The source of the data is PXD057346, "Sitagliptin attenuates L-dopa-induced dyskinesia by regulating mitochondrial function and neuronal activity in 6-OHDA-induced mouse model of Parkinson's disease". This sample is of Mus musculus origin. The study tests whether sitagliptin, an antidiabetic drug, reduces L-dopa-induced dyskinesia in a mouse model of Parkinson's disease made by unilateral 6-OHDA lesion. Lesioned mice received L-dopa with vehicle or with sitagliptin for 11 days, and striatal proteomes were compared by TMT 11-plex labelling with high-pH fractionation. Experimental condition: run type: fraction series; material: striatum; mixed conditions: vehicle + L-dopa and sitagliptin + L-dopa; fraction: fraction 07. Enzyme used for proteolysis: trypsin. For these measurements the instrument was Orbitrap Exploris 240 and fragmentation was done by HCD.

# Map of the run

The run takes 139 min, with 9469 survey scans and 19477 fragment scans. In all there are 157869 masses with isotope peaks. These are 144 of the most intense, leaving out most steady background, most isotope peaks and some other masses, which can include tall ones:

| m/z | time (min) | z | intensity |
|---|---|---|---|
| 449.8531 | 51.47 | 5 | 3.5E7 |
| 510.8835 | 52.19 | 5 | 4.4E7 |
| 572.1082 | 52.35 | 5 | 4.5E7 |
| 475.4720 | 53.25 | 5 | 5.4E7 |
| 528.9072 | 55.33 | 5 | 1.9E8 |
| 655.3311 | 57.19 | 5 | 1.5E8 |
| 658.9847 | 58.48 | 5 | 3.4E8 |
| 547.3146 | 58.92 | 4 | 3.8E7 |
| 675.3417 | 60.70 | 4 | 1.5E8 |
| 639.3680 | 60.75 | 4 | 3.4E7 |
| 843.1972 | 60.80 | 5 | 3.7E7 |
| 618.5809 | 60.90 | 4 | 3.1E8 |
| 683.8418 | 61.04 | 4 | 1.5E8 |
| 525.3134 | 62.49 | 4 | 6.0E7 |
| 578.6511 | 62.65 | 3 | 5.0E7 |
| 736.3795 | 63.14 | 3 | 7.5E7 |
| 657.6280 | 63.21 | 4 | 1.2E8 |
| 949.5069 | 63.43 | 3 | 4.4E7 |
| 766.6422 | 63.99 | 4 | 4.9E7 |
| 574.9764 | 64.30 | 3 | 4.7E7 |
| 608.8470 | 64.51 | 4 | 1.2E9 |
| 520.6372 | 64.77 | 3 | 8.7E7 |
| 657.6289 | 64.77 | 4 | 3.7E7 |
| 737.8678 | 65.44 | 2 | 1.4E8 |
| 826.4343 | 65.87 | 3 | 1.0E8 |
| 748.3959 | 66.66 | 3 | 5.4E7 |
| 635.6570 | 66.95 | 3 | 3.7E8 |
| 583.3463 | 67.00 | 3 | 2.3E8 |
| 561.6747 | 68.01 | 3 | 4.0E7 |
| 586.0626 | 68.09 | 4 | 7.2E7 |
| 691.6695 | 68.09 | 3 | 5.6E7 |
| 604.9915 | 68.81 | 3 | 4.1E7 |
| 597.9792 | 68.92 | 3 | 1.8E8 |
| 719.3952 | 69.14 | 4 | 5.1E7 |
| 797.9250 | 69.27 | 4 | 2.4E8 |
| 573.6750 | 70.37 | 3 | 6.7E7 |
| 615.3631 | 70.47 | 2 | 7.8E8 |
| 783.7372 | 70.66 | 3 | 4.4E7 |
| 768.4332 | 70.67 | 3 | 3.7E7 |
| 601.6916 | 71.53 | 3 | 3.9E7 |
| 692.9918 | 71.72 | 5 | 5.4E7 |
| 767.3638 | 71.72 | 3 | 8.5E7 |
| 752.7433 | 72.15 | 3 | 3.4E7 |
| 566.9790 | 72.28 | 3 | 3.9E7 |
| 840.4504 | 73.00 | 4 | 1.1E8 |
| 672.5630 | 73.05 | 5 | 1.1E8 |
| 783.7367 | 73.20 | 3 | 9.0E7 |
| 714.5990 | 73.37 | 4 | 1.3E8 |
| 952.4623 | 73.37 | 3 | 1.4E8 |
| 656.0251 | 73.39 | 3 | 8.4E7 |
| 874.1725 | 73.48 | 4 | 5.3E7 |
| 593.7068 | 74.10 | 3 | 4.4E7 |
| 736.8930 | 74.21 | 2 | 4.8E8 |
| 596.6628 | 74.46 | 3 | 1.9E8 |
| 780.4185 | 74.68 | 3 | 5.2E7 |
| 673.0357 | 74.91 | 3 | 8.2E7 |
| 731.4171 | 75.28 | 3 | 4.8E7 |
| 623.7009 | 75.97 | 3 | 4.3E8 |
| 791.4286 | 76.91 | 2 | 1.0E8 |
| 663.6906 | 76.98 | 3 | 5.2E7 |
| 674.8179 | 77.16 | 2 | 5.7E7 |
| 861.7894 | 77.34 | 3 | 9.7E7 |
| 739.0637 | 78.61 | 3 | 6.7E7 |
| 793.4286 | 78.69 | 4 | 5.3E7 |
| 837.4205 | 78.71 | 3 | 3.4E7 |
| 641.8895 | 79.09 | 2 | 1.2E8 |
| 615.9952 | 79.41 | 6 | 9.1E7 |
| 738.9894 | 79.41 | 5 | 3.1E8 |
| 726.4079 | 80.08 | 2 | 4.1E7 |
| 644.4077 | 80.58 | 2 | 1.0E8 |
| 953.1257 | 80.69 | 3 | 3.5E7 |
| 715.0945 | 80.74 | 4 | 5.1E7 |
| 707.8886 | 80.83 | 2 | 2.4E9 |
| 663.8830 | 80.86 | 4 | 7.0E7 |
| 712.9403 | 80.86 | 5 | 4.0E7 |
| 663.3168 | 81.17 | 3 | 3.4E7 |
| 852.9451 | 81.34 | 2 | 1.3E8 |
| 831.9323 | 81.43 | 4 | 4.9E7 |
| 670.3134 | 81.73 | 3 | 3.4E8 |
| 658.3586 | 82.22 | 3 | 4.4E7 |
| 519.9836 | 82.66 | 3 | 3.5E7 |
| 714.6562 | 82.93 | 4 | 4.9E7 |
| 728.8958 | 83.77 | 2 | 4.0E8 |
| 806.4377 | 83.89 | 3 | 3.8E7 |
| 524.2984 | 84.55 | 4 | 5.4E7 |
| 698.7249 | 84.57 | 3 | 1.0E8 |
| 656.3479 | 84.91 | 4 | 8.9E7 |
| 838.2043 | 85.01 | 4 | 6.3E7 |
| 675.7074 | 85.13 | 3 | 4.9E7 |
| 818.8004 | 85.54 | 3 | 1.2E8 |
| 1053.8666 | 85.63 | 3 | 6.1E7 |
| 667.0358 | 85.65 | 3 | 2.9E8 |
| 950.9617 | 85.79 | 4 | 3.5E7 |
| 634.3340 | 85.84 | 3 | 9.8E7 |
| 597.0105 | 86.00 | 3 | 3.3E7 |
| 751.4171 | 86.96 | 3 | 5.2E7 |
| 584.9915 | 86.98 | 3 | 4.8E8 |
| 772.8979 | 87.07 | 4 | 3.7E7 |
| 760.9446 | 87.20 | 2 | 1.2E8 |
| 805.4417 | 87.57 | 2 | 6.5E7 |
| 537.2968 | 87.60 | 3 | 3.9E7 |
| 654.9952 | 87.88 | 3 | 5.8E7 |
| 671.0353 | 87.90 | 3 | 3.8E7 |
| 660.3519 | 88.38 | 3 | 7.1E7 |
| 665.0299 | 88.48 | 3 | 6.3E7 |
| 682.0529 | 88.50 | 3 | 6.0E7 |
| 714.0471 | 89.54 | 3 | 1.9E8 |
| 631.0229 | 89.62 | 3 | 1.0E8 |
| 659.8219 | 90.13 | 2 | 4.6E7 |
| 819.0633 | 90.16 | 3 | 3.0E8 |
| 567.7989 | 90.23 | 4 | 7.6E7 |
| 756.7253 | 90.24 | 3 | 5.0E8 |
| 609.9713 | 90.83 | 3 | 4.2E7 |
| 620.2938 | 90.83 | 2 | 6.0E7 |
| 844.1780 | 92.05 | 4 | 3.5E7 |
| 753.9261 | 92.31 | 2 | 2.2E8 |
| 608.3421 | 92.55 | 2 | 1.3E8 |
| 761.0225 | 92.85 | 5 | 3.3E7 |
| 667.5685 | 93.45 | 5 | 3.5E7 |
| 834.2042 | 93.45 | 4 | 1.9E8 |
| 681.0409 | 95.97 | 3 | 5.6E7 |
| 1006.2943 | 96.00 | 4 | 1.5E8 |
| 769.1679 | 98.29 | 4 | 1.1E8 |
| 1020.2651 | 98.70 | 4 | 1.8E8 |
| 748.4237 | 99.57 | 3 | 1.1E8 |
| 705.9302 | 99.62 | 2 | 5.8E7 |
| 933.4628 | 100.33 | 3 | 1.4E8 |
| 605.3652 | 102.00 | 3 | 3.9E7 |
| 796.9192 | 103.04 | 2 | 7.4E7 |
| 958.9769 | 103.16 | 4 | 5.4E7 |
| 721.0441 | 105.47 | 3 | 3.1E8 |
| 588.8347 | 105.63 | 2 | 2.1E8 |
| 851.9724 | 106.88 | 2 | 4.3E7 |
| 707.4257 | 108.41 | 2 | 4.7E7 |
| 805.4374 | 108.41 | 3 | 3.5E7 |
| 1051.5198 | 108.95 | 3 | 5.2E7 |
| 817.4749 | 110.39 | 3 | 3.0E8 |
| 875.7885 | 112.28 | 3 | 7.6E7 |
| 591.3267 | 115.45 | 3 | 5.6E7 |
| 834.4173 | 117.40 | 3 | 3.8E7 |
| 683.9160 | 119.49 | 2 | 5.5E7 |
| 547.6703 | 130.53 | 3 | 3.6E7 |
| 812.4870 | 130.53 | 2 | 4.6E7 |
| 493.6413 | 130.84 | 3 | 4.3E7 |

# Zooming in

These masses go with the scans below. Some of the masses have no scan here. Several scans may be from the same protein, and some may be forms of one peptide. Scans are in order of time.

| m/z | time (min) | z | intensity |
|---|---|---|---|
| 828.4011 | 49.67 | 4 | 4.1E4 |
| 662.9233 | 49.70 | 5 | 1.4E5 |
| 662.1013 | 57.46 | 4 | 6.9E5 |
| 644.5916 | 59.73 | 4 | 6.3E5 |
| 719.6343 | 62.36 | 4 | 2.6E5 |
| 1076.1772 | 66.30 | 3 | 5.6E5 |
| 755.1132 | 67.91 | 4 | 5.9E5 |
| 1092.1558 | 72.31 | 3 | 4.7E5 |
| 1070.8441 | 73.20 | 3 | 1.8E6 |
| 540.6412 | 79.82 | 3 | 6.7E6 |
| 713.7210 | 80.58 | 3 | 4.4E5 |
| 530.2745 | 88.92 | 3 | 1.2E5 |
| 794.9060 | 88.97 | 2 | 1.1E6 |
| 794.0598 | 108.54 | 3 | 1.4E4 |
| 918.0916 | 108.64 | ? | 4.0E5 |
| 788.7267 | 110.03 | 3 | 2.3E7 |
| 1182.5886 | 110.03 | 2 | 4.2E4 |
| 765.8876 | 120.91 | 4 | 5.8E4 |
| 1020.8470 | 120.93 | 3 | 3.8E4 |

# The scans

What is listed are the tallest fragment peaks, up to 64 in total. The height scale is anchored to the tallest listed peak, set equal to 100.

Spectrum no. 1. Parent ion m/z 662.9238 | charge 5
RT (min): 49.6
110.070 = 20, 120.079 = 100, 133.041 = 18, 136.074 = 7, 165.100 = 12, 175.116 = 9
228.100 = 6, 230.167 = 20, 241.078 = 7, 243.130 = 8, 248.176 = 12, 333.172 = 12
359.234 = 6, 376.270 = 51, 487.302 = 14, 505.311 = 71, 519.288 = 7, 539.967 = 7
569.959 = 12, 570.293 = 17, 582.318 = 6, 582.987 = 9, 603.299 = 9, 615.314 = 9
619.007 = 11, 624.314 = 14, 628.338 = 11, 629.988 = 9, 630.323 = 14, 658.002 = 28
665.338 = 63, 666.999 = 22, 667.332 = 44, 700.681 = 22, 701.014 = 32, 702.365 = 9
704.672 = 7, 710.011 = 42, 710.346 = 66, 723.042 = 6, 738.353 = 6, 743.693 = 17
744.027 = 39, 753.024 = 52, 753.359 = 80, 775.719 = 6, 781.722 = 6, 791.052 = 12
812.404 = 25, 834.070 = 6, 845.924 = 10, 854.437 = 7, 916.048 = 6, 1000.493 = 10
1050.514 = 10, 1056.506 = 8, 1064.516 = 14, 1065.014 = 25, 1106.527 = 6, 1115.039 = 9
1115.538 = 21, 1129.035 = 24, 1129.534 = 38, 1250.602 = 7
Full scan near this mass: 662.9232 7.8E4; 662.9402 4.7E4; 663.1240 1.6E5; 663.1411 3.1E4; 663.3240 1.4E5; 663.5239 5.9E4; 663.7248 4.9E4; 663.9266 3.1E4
Fragment matches: 376.270: y1 +K(tmt); 505.311: y2 +E; 665.338: y3 +C(cam); 333.172: y3^2; 812.404: y4 +F; 1250.602: y17^2; 834.070: y17^3; 519.288: b6^2; 854.437: b11^2; 569.959: b11^3; 624.314: b12^3 +Y; 666.999: b13^3 +Q; 1064.516: b14^2 +E; 710.011: b14^3; 1129.035: b15^2 +E; 753.024: b15^3; 487.302: y2-18; 845.924: b11-17^2; 243.130: int(EL); 110.070: immonium H; 120.079: immonium F; 133.041: immonium C(cam); 136.074: immonium Y; 230.167: intact tag; 570.293: b11^3 iso1; 667.332: b13^3 iso1; 710.346: b14^3 iso1; 753.359: b15^3 iso1; 1065.014: b14^2 iso1; 1129.534: b15^2 iso1
Assignment: (tmt)-HRC(cam)QLLQQREEYQEELEFC(cam)EK(tmt)
Certainty: 99%
From: Hsp70-binding protein 1 (Hspbp1, Q99P31)

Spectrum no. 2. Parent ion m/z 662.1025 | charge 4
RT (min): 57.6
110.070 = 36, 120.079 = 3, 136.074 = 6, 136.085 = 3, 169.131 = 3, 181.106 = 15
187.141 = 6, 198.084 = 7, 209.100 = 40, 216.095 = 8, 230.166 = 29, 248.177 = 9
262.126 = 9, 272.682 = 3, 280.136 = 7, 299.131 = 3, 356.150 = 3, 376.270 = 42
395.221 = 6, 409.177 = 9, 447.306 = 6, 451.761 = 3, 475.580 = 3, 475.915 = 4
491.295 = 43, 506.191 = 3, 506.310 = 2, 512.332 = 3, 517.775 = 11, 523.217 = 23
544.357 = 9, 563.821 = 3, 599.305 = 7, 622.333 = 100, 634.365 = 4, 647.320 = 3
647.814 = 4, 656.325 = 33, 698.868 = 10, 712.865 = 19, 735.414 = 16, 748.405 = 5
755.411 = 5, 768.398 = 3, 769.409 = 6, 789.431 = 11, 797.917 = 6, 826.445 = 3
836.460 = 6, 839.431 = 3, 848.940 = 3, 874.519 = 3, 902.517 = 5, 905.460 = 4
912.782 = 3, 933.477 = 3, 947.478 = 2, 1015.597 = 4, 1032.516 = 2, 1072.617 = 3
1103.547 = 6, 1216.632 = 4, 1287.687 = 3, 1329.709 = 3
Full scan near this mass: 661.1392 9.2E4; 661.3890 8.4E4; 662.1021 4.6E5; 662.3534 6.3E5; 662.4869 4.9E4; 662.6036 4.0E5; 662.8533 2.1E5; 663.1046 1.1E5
Fragment matches: 376.270: y1 +K(tmt); 491.295: y2 +D; 622.333: y3 +M; 735.414: y4 +I; 836.460: y5 +T; 209.100: b2 +HA; 280.136: b3 +A; 409.177: b4 +E; 523.217: b5 +N; 517.775: b8^2 +PGK(tmt); 599.305: b9^2 +Y; 656.325: b10^2 +N; 712.865: b11^2 +I; 475.580: b11^3; 769.409: b12^2 +L; 797.917: b13^2 +G; 905.460: b15^2 +TN; 933.477: y6-17; 262.126: b3-18; 506.191: b5-17; 647.320: b10-18^2; 647.814: b10-17^2; 839.431: b14-18^2; 947.478: b16-17^2; 181.106: a2; 198.084: int(TN-18); 216.095: int(TN); 512.332: int(PGK(tmt)); 789.431: int(PGK(tmt)YN); 902.517: int(PGK(tmt)YNI); 110.070: immonium H; 136.074: immonium Y; 230.166: intact tag; 475.915: b11^3 iso1
Assignment: HAAENPGK(tmt)YNILGTNTIMDK(tmt)
Certainty: 99%
From: Heterogeneous nuclear ribonucleoprotein U (Hnrnpu, Q8VEK3)

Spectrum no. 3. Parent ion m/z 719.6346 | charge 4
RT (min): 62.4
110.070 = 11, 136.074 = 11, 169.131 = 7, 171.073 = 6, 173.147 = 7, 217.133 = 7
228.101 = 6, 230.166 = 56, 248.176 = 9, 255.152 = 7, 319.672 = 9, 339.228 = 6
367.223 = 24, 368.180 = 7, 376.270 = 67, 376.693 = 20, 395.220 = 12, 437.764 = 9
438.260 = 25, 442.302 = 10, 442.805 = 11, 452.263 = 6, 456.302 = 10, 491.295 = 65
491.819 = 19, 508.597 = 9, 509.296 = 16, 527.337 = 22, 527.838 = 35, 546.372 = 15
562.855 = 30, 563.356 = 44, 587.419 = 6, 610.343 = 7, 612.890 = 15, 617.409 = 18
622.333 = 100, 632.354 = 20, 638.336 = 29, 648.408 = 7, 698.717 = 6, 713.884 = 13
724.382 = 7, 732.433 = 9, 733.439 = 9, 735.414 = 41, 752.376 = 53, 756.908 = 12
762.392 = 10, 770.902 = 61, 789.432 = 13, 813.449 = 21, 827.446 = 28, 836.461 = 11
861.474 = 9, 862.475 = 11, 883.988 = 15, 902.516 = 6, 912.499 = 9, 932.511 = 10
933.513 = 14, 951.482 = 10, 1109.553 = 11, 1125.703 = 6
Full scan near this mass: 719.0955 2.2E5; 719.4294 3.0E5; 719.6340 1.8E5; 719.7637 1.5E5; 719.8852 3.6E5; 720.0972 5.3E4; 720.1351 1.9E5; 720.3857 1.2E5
Compared with scan 2, the neutral mass is about 230.13 Da heavier. The peaks in common include that scan's y1, y2, y3, y4 and y5.
Fragment matches: 376.270: y1 +K(tmt); 491.295: y2 +D; 622.333: y3 +M; 735.414: y4 +I; 836.461: y5 +T; 951.482: y6 +N(deam); 1109.553: y8 +GT; 367.223: b1 +(tmt)-H; 438.260: b2 +A; 509.296: b3 +A; 255.152: b3^2; 638.336: b4 +E; 319.672: b4^2; 752.376: b5 +N; 376.693: b5^2; 632.354: b8^2 +PGK(tmt); 713.884: b9^2 +Y; 770.902: b10^2 +N; 827.446: b11^2 +I; 883.988: b12^2 +L; 912.499: b13^2 +G; 368.180: b5-17^2; 762.392: b10-17^2; 339.228: a1; 610.343: a4; 724.382: a5; 789.432: int(PGK(tmt)YN); 902.516: int(PGK(tmt)YNI); 110.070: immonium H; 136.074: immonium Y; 230.166: intact tag
Assignment: (tmt)-HAAENPGK(tmt)YNILGTN(deam)TIMDK(tmt)
Certainty: 98%
From: Heterogeneous nuclear ribonucleoprotein U (Hnrnpu, Q8VEK3)

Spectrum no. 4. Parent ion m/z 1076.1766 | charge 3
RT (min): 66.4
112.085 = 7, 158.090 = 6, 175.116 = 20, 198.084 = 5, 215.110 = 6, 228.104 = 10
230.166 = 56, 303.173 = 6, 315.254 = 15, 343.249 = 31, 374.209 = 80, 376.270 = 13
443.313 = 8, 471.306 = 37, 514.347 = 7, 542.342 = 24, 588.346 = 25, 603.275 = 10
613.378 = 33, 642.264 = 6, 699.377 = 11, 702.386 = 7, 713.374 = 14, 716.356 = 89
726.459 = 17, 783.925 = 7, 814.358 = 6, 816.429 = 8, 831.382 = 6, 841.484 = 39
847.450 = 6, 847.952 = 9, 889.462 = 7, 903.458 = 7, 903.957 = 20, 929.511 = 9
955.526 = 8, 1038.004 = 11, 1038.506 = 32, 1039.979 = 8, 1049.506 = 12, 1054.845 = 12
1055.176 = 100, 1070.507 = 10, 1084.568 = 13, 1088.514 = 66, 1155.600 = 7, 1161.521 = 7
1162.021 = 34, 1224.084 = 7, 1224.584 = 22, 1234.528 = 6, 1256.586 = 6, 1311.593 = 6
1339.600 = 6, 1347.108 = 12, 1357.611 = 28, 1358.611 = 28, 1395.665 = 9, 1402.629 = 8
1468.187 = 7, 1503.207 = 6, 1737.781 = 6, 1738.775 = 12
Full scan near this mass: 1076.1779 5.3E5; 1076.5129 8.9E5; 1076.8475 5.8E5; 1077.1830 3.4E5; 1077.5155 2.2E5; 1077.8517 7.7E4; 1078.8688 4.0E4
Fragment matches: 175.116: y1 +R; 303.173: y3 +AG; 374.209: y4 +A; 603.275: y7 +GGD; 716.356: y8 +L; 831.382: y9 +D; 1088.514: y12 +GSL; 1357.611: y15 +PGN(deam); 343.249: b1 +(tmt)-L; 471.306: b2 +Q; 542.342: b3 +A; 613.378: b4 +A; 726.459: b5 +L; 841.484: b6 +D; 955.526: b7 +N; 1084.568: b8 +E; 1155.600: b9 +A; 713.374: b12^2 +GGR; 158.090: y1-17; 215.110: y2-17; 814.358: y9-17; 1339.600: y15-18; 1737.781: y19-64; 315.254: a1; 443.313: a2; 514.347: a3; 1054.845: parent-64^3; 1070.507: parent-17^3; 112.085: immonium R-17; 230.166: intact tag; 1358.611: y15 iso1; 1738.775: y19-64 iso1
Assignment: (tmt)-LQAALDNEAGGRPAM(ox)EPGN(deam)GSLDLGGDAAGR
Certainty: 98%
From: Heterogeneous nuclear ribonucleoprotein U (Hnrnpu, Q8VEK3)

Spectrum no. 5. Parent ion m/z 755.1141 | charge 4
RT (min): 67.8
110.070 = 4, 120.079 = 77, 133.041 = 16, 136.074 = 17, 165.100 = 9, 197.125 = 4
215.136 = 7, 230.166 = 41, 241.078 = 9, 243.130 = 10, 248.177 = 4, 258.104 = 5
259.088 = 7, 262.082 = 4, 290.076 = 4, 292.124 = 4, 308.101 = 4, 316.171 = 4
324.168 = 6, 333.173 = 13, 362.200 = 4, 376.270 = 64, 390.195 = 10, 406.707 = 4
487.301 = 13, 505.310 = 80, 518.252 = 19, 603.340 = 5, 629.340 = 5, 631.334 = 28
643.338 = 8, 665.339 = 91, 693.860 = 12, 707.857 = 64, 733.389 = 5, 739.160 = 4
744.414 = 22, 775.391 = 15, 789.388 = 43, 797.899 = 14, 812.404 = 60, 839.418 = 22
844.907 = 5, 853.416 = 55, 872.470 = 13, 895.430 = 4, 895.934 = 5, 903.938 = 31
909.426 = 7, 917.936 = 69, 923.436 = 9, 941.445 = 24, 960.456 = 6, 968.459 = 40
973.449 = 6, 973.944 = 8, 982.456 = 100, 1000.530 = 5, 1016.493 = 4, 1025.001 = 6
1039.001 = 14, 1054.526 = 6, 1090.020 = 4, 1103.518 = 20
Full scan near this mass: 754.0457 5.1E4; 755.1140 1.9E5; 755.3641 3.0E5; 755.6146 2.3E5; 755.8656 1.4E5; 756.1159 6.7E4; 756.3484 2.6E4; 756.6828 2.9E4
Compared with scan 1, the neutral mass is about 293.16 Da lighter. The peaks in common include that scan's y1, y2, y3, y3^2 and y4. Shifted by that mass, divided by the ion's charge: that scan's b11^2 to 707.857 (b9^2 here), b14^2 to 917.936 (b12^2 here), b15^2 to 982.456 (b13^2 here).
Fragment matches: 376.270: y1 +K(tmt); 505.310: y2 +E; 665.339: y3 +C(cam); 333.173: y3^2; 812.404: y4 +F; 406.707: y4^2; 941.445: y5 +E; 1054.526: y6 +L; 390.195: b1 +(tmt)-C(cam); 518.252: b2 +Q; 631.334: b3 +L; 744.414: b4 +L; 872.470: b5 +Q; 1000.530: b6 +Q; 643.338: b8^2 +RE; 707.857: b9^2 +E; 789.388: b10^2 +Y; 853.416: b11^2 +Q; 917.936: b12^2 +E; 982.456: b13^2 +E; 1039.001: b14^2 +L; 1103.518: b15^2 +E; 487.301: y2-18; 324.168: y3-18^2; 923.436: y5-18; 844.907: b11-17^2; 909.426: b12-17^2; 973.449: b13-18^2; 973.944: b13-17^2; 362.200: a1; 603.340: a3; 215.136: int(EL-28); 241.078: int(EE-18); 243.130: int(EL); 258.104: int(QE); 259.088: int(EE); 262.082: int(C(cam)E-28); 290.076: int(C(cam)E); 292.124: int(YQ); 308.101: int(FC(cam)); 120.079: immonium F; 133.041: immonium C(cam); 136.074: immonium Y; 230.166: intact tag
Assignment: (tmt)-C(cam)QLLQQREEYQEELEFC(cam)EK(tmt)
Certainty: 99%
From: Hsp70-binding protein 1 (Hspbp1, Q99P31)

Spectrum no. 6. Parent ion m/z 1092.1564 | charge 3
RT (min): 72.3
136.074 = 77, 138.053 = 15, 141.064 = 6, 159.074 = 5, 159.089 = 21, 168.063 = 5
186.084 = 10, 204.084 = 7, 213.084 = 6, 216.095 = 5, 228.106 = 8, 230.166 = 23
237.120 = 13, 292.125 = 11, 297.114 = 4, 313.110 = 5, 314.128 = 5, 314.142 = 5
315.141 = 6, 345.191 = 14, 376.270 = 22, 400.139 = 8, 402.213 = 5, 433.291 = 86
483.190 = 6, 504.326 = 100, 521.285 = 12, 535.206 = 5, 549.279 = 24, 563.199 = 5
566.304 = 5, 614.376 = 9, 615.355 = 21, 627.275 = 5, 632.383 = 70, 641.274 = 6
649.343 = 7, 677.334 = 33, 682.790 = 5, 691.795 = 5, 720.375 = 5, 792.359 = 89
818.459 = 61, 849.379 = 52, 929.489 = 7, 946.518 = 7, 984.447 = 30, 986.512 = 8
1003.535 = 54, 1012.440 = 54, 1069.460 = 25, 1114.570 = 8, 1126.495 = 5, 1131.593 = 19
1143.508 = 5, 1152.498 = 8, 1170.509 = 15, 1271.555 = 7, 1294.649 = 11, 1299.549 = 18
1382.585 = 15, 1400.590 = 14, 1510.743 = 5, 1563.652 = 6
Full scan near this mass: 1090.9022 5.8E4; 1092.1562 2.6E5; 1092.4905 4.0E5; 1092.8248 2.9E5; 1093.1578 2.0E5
Fragment matches: 376.270: y1 +K(tmt); 433.291: y2 +G; 504.326: y3 +A; 632.383: y4 +Q; 818.459: y5 +W; 946.518: y6 +Q; 1003.535: y7 +G; 1131.593: y8 +Q; 566.304: y8^2; 1294.649: y9 +Y; 345.191: b1 +(tmt)-D; 402.213: b2 +G; 549.279: b3 +F; 677.334: b4 +Q; 792.359: b5 +D; 849.379: b6 +G; 1012.440: b7 +Y; 1069.460: b8 +G; 1170.509: b9 +T; 1299.549: b10 +E; 1400.590: b11 +T; 1563.652: b12 +Y; 614.376: y4-18; 615.355: y4-17; 929.489: y6-17; 986.512: y7-17; 1114.570: y8-17; 1152.498: b9-18; 1382.585: b11-18; 521.285: a3; 649.343: a4; 984.447: a7; 1271.555: a10; 141.064: int(GT-18); 159.074: int(GT); 186.084: int(QG); 216.095: int(GGT); 292.125: int(YQ); 314.142: int(QGQ); 315.141: int(QW); 136.074: immonium Y; 159.089: immonium W; 230.166: intact tag
Assignment: (tmt)-DGFQDGYGTETYSDGGTYQGQWQAGK(tmt)
Certainty: 99%
From: Junctophilin-4 (Jph4, Q80WT0)

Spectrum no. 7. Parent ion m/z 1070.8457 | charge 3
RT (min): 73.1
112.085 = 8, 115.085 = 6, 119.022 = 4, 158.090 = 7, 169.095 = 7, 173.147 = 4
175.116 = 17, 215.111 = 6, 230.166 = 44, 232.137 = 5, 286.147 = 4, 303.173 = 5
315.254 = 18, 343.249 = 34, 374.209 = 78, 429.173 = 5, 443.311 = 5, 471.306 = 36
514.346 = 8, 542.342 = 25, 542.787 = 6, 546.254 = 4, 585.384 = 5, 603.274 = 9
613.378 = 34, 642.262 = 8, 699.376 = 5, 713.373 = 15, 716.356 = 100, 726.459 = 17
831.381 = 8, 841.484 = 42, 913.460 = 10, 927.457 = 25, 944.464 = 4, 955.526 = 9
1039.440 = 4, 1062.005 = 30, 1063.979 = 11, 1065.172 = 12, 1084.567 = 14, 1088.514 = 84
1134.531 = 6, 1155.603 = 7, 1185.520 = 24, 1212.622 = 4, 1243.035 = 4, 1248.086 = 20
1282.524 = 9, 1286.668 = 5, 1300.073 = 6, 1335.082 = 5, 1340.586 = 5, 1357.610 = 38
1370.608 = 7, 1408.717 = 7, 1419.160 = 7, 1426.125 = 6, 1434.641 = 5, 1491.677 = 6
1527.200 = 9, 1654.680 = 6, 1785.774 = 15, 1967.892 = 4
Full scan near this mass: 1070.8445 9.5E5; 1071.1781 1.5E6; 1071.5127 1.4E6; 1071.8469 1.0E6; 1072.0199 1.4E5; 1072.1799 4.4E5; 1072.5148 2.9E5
Compared with scan 4, this peptide measures about 15.99 Da lighter. The peaks in common include scan 4's y1, y3, y4, y7, y8, y9, y12 and y15.
Fragment matches: 175.116: y1 +R; 232.137: y2 +G; 303.173: y3 +A; 374.209: y4 +A; 546.254: y6 +GD; 603.274: y7 +G; 716.356: y8 +L; 831.381: y9 +D; 944.464: y10 +L; 1088.514: y12 +GS; 1357.610: y15 +PGN(deam); 1785.774: y19; 1063.979: y23^2; 1185.520: y25^2 +NE; 1243.035: y26^2 +D; 1335.082: y28^2 +AL; 1370.608: y29^2 +A; 1434.641: y30^2 +Q; 343.249: b1 +(tmt)-L; 471.306: b2 +Q; 542.342: b3 +A; 613.378: b4 +A; 726.459: b5 +L; 841.484: b6 +D; 955.526: b7 +N; 1084.567: b8 +E; 1155.603: b9 +A; 1212.622: b10 +G; 713.373: b12^2 +GR; 927.457: b16^2; 1062.005: b19^2 +PGN(deam); 1248.086: b23^2; 1419.160: b27^2; 158.090: y1-17; 215.111: y2-17; 286.147: y3-17; 1340.586: y15-17; 1426.125: y30-17^2; 1408.717: b12-17; 315.254: a1; 443.311: a2; 514.346: a3; 585.384: a4; 1065.172: parent-17^3; 169.095: int(PA); 429.173: int(PAME); 112.085: immonium R-17; 230.166: intact tag
Assignment: (tmt)-LQAALDNEAGGRPAMEPGN(deam)GSLDLGGDAAGR
Certainty: 99%
From: Heterogeneous nuclear ribonucleoprotein U (Hnrnpu, Q8VEK3)

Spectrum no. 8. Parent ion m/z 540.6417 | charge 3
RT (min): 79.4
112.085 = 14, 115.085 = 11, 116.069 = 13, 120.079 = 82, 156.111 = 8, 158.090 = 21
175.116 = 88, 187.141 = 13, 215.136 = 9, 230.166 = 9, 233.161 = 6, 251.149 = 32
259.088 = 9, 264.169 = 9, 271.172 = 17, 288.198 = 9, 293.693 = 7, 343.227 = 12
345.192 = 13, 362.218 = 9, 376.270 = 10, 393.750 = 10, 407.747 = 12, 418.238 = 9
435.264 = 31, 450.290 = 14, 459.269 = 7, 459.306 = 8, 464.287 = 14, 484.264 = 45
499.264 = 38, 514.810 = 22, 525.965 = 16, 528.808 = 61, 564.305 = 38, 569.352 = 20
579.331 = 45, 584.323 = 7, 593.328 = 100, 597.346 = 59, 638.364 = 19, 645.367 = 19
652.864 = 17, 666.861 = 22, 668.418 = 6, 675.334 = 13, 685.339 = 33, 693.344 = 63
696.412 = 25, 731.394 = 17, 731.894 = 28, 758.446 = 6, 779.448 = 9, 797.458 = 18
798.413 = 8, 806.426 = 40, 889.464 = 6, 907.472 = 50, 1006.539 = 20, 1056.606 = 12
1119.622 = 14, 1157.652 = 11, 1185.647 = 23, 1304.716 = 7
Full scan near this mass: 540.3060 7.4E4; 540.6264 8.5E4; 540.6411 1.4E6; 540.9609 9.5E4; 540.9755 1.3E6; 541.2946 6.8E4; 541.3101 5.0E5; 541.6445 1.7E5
Fragment matches: 175.116: y1 +R; 288.198: y2 +L; 435.264: y3 +F; 564.305: y4 +E; 693.344: y5 +E; 806.426: y6 +L; 907.472: y7 +T; 1006.539: y8 +V; 1119.622: y9 +L; 638.364: y10^2 +R; 345.192: b1 +(tmt)-D; 251.149: b2^2 +R; 407.747: b5^2 +LVT; 464.287: b6^2 +L; 1056.606: b7 +E; 528.808: b7^2; 1185.647: b8 +E; 593.328: b8^2; 666.861: b9^2 +F; 158.090: y1-17; 271.172: y2-17; 418.238: y3-17; 675.334: y5-18; 889.464: y7-18; 484.264: b2-17; 597.346: b3-17; 696.412: b4-17; 797.458: b5-17; 584.323: b8-18^2; 1157.652: a8; 187.141: int(TL-28); 215.136: int(TL); 259.088: int(EE); 112.085: immonium R-17; 120.079: immonium F; 230.166: intact tag
Assignment: (tmt)-DRLVTLEEFLR
Certainty: 99%
From: Nucleobindin-2 (Nucb2, P81117)

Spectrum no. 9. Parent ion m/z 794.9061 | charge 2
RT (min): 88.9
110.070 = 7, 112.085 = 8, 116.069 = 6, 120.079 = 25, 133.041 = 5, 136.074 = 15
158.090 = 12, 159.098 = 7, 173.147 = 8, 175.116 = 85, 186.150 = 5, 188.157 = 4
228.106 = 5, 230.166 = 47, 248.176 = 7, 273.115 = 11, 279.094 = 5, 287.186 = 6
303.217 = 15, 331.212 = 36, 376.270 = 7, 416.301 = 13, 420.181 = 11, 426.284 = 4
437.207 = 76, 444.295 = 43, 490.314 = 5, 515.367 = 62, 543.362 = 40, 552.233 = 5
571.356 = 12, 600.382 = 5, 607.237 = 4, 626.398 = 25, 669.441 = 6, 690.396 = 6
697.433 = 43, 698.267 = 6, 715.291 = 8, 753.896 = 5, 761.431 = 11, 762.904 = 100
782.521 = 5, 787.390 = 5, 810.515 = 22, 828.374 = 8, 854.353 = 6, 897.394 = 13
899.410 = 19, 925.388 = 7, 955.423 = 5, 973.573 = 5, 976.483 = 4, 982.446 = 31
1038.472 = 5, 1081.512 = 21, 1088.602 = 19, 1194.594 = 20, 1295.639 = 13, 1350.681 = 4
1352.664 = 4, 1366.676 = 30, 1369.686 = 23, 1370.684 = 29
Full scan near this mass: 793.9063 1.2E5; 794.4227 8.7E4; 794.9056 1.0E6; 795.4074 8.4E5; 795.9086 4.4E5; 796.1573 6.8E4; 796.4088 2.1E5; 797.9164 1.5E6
Fragment matches: 175.116: y1 +R; 437.207: y3 +FD; 552.233: y4 +D; 715.291: y5 +Y; 828.374: y6 +I; 899.410: y7 +A; 331.212: b1 +(tmt)-T; 444.295: b2 +L; 543.362: b3 +V; 690.396: b4 +M(ox); 761.431: b5 +A; 158.090: y1-17; 273.115: y2-17; 420.181: y3-17; 698.267: y5-17; 982.446: y8-64; 1081.512: y9-64; 1194.594: y10-64; 426.284: b2-18; 626.398: b4-64; 697.433: b5-64; 810.515: b6-64; 973.573: b7-64; 1088.602: b8-64; 303.217: a1; 416.301: a2; 515.367: a3; 762.904: parent-64^2; 279.094: int(YD); 112.085: immonium R-17; 120.079: immonium F; 136.074: immonium Y; 230.166: intact tag
Assignment: (tmt)-TLVM(ox)AIYDFDR
Certainty: 99%
From: Synaptotagmin-2 (Syt2, P46097)

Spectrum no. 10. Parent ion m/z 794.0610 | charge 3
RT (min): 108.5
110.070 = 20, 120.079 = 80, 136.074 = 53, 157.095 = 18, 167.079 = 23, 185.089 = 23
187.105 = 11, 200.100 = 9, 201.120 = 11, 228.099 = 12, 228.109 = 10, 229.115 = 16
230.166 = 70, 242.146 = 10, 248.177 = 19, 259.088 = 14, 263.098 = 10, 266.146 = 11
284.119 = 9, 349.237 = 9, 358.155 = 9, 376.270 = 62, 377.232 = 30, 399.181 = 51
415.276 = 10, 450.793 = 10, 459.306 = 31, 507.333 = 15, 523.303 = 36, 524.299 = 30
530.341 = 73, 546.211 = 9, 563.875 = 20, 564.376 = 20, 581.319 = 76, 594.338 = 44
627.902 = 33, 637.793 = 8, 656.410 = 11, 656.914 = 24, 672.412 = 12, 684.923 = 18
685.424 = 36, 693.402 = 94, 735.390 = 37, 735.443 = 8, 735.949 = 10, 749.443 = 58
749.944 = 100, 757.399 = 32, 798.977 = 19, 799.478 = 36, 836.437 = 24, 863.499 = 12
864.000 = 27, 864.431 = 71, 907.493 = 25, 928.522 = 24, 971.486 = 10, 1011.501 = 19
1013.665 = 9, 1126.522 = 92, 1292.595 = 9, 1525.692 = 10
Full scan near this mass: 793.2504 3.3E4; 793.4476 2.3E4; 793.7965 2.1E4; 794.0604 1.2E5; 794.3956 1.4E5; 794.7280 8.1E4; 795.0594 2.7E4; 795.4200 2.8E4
Fragment matches: 376.270: y1 +K(tmt); 523.303: y2 +M(ox); 594.338: y3 +A; 757.399: y4 +Y; 971.486: y6 +DV; 377.232: b1 +(tmt)-F; 524.299: b2 +F; 581.319: b3 +G; 735.390: b5 +PG; 864.431: b6 +E; 1011.501: b7 +F; 1126.522: b8 +D; 459.306: y2-64; 530.341: y3-64; 693.402: y4-64; 907.493: y6-64; 1292.595: b10-18; 349.237: a1; 836.437: a6; 284.119: int(PGE); 399.181: int(DPSV); 546.211: int(PGEFD); 120.079: immonium F; 136.074: immonium Y; 230.166: intact tag
Assignment: (tmt)-FFGPGEFDPSVDVYAM(ox)K(tmt)
Certainty: 99%
From: Phosphatidylinositol 5-phosphate 4-kinase type-2 beta (Pip4k2b, Q80XI4)

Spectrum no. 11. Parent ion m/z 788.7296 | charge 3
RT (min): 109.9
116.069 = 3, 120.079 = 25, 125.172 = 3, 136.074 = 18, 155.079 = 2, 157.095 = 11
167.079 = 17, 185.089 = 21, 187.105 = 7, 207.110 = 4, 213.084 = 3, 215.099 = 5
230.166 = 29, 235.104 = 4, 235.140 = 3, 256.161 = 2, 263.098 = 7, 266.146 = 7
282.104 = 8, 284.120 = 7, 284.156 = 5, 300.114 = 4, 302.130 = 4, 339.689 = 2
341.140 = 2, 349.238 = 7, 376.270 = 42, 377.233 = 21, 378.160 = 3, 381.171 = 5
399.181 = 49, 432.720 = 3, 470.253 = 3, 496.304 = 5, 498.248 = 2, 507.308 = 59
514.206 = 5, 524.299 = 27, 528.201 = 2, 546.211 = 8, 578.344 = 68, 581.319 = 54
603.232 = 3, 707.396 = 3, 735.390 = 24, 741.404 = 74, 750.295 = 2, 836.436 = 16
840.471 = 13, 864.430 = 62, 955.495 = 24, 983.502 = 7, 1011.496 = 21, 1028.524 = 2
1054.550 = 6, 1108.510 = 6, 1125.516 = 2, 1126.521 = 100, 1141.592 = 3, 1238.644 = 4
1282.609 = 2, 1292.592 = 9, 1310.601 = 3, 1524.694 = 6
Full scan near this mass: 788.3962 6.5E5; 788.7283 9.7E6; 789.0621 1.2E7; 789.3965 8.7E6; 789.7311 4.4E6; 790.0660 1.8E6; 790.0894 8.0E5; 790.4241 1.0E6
Compared with scan 10, this peptide measures about 15.99 Da lighter. The peaks in common include that scan's b1, b2, b3, b5, b6, b7, b8 and y1. Shifted by that mass: that scan's y2 to 507.308, y3 to 578.344, y4 to 741.404, y6 to 955.495.
Fragment matches: 376.270: y1 +K(tmt); 507.308: y2 +M; 578.344: y3 +A; 741.404: y4 +Y; 840.471: y5 +V; 955.495: y6 +D; 1141.592: y8 +SV; 1238.644: y9 +P; 377.233: b1 +(tmt)-F; 524.299: b2 +F; 581.319: b3 +G; 735.390: b5 +PG; 864.430: b6 +E; 1011.496: b7 +F; 1126.521: b8 +D; 1310.601: b10 +PS; 1524.694: b12 +VD; 1108.510: b8-18; 1292.592: b10-18; 349.238: a1; 496.304: a2; 707.396: a5; 836.436: a6; 983.502: a7; 1282.609: a10; 155.079: int(GP); 157.095: int(PS-28); 167.079: int(PS-18); 185.089: int(PS); 187.105: int(SV); 207.110: int(YA-28); 213.084: int(DP); 215.099: int(VD); 235.104: int(YA); 263.098: int(FD); 266.146: int(PSV-18); 282.104: int(DPS-18); 284.120: int(PGE); 284.156: int(PSV); 300.114: int(DPS); 302.130: int(SVD); 341.140: int(GPGE); 378.160: int(DVY); 399.181: int(DPSV); 498.248: int(PSVDV); 546.211: int(PGEFD); 120.079: immonium F; 136.074: immonium Y; 230.166: intact tag
Assignment: (tmt)-FFGPGEFDPSVDVYAMK(tmt)
Certainty: 99%
From: Phosphatidylinositol 5-phosphate 4-kinase type-2 beta (Pip4k2b, Q80XI4)

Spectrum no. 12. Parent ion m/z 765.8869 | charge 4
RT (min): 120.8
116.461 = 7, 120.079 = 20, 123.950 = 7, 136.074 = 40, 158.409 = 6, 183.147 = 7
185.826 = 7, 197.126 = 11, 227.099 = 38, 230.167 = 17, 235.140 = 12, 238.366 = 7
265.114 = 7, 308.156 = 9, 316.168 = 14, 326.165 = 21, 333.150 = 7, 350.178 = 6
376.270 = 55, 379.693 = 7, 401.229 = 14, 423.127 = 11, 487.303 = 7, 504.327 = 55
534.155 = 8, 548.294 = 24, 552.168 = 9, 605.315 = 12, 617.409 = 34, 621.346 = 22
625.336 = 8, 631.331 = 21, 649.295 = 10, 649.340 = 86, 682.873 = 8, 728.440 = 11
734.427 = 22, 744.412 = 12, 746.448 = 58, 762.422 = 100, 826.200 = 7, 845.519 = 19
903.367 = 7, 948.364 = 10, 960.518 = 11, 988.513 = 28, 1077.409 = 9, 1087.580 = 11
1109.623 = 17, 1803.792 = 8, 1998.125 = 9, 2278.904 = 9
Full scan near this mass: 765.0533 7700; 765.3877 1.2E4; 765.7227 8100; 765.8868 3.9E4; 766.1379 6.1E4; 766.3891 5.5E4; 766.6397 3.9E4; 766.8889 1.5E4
Fragment matches: 376.270: y1 +K(tmt); 504.327: y2 +Q; 617.409: y3 +L; 746.448: y4 +E; 845.519: y5 +V; 1109.623: y7 +TY; 401.229: b2 +(tmt)-GN; 548.294: b3 +F; 649.340: b4 +T; 762.422: b5 +L; 988.513: b7 +PE; 1087.580: b8 +V; 487.303: y2-17; 728.440: y4-18; 631.331: b4-18; 744.412: b5-18; 621.346: a4; 734.427: a5; 960.518: a7; 227.099: int(PE); 265.114: int(TY); 308.156: int(PEV-18); 326.165: int(PEV); 423.127: int(C(cam)FD); 552.168: int(EC(cam)FD); 120.079: immonium F; 136.074: immonium Y; 230.167: intact tag
Assignment: (tmt)-GNFTLPEVAEC(cam)FDEITYVELQK(tmt)
Certainty: 99%
From: Heterogeneous nuclear ribonucleoprotein U (Hnrnpu, Q8VEK3)

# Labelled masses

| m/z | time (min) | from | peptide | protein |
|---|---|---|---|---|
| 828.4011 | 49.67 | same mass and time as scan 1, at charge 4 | (tmt)-HRC(cam)QLLQQREEYQEELEFC(cam)EK(tmt) | Hspbp1 |
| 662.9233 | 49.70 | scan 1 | (tmt)-HRC(cam)QLLQQREEYQEELEFC(cam)EK(tmt) | Hspbp1 |
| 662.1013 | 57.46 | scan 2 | HAAENPGK(tmt)YNILGTNTIMDK(tmt) | Hnrnpu |
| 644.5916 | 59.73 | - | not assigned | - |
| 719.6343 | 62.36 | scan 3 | (tmt)-HAAENPGK(tmt)YNILGTN(deam)TIMDK(tmt) | Hnrnpu |
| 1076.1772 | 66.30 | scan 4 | (tmt)-LQAALDNEAGGRPAM(ox)EPGN(deam)GSLDLGGDAAGR | Hnrnpu |
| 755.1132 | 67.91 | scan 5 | (tmt)-C(cam)QLLQQREEYQEELEFC(cam)EK(tmt) | Hspbp1 |
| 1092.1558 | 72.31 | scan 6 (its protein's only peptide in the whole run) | (tmt)-DGFQDGYGTETYSDGGTYQGQWQAGK(tmt) | Jph4 (rests on one peptide) |
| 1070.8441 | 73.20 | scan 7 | (tmt)-LQAALDNEAGGRPAMEPGN(deam)GSLDLGGDAAGR | Hnrnpu |
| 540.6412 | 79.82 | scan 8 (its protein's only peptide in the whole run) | (tmt)-DRLVTLEEFLR | Nucb2 (rests on one peptide) |
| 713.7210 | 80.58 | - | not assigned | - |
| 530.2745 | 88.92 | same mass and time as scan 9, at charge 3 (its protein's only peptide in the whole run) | (tmt)-TLVM(ox)AIYDFDR | Syt2 (rests on one peptide) |
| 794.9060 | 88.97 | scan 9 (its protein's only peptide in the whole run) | (tmt)-TLVM(ox)AIYDFDR | Syt2 (rests on one peptide) |
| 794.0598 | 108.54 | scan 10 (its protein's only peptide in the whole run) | (tmt)-FFGPGEFDPSVDVYAM(ox)K(tmt) | Pip4k2b (rests on one peptide) |
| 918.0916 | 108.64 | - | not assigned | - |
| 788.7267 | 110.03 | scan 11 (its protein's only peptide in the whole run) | (tmt)-FFGPGEFDPSVDVYAMK(tmt) | Pip4k2b (rests on one peptide) |
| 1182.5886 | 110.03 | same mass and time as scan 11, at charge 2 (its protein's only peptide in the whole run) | (tmt)-FFGPGEFDPSVDVYAMK(tmt) | Pip4k2b (rests on one peptide) |
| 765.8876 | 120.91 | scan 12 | (tmt)-GNFTLPEVAEC(cam)FDEITYVELQK(tmt) | Hnrnpu |
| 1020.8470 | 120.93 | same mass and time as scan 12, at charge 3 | (tmt)-GNFTLPEVAEC(cam)FDEITYVELQK(tmt) | Hnrnpu |

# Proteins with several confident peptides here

- Scans 1 and 5: 2 peptides of Hsp70-binding protein 1 (Hspbp1, Q99P31). These scans cover residues 321-341 of its 357 residues.
- Scans 2, 3, 4, 7 and 12: 3 peptides of Heterogeneous nuclear ribonucleoprotein U (Hnrnpu, Q8VEK3). These scans cover residues 38-68, 493-512 and 614-635 of its 800 residues.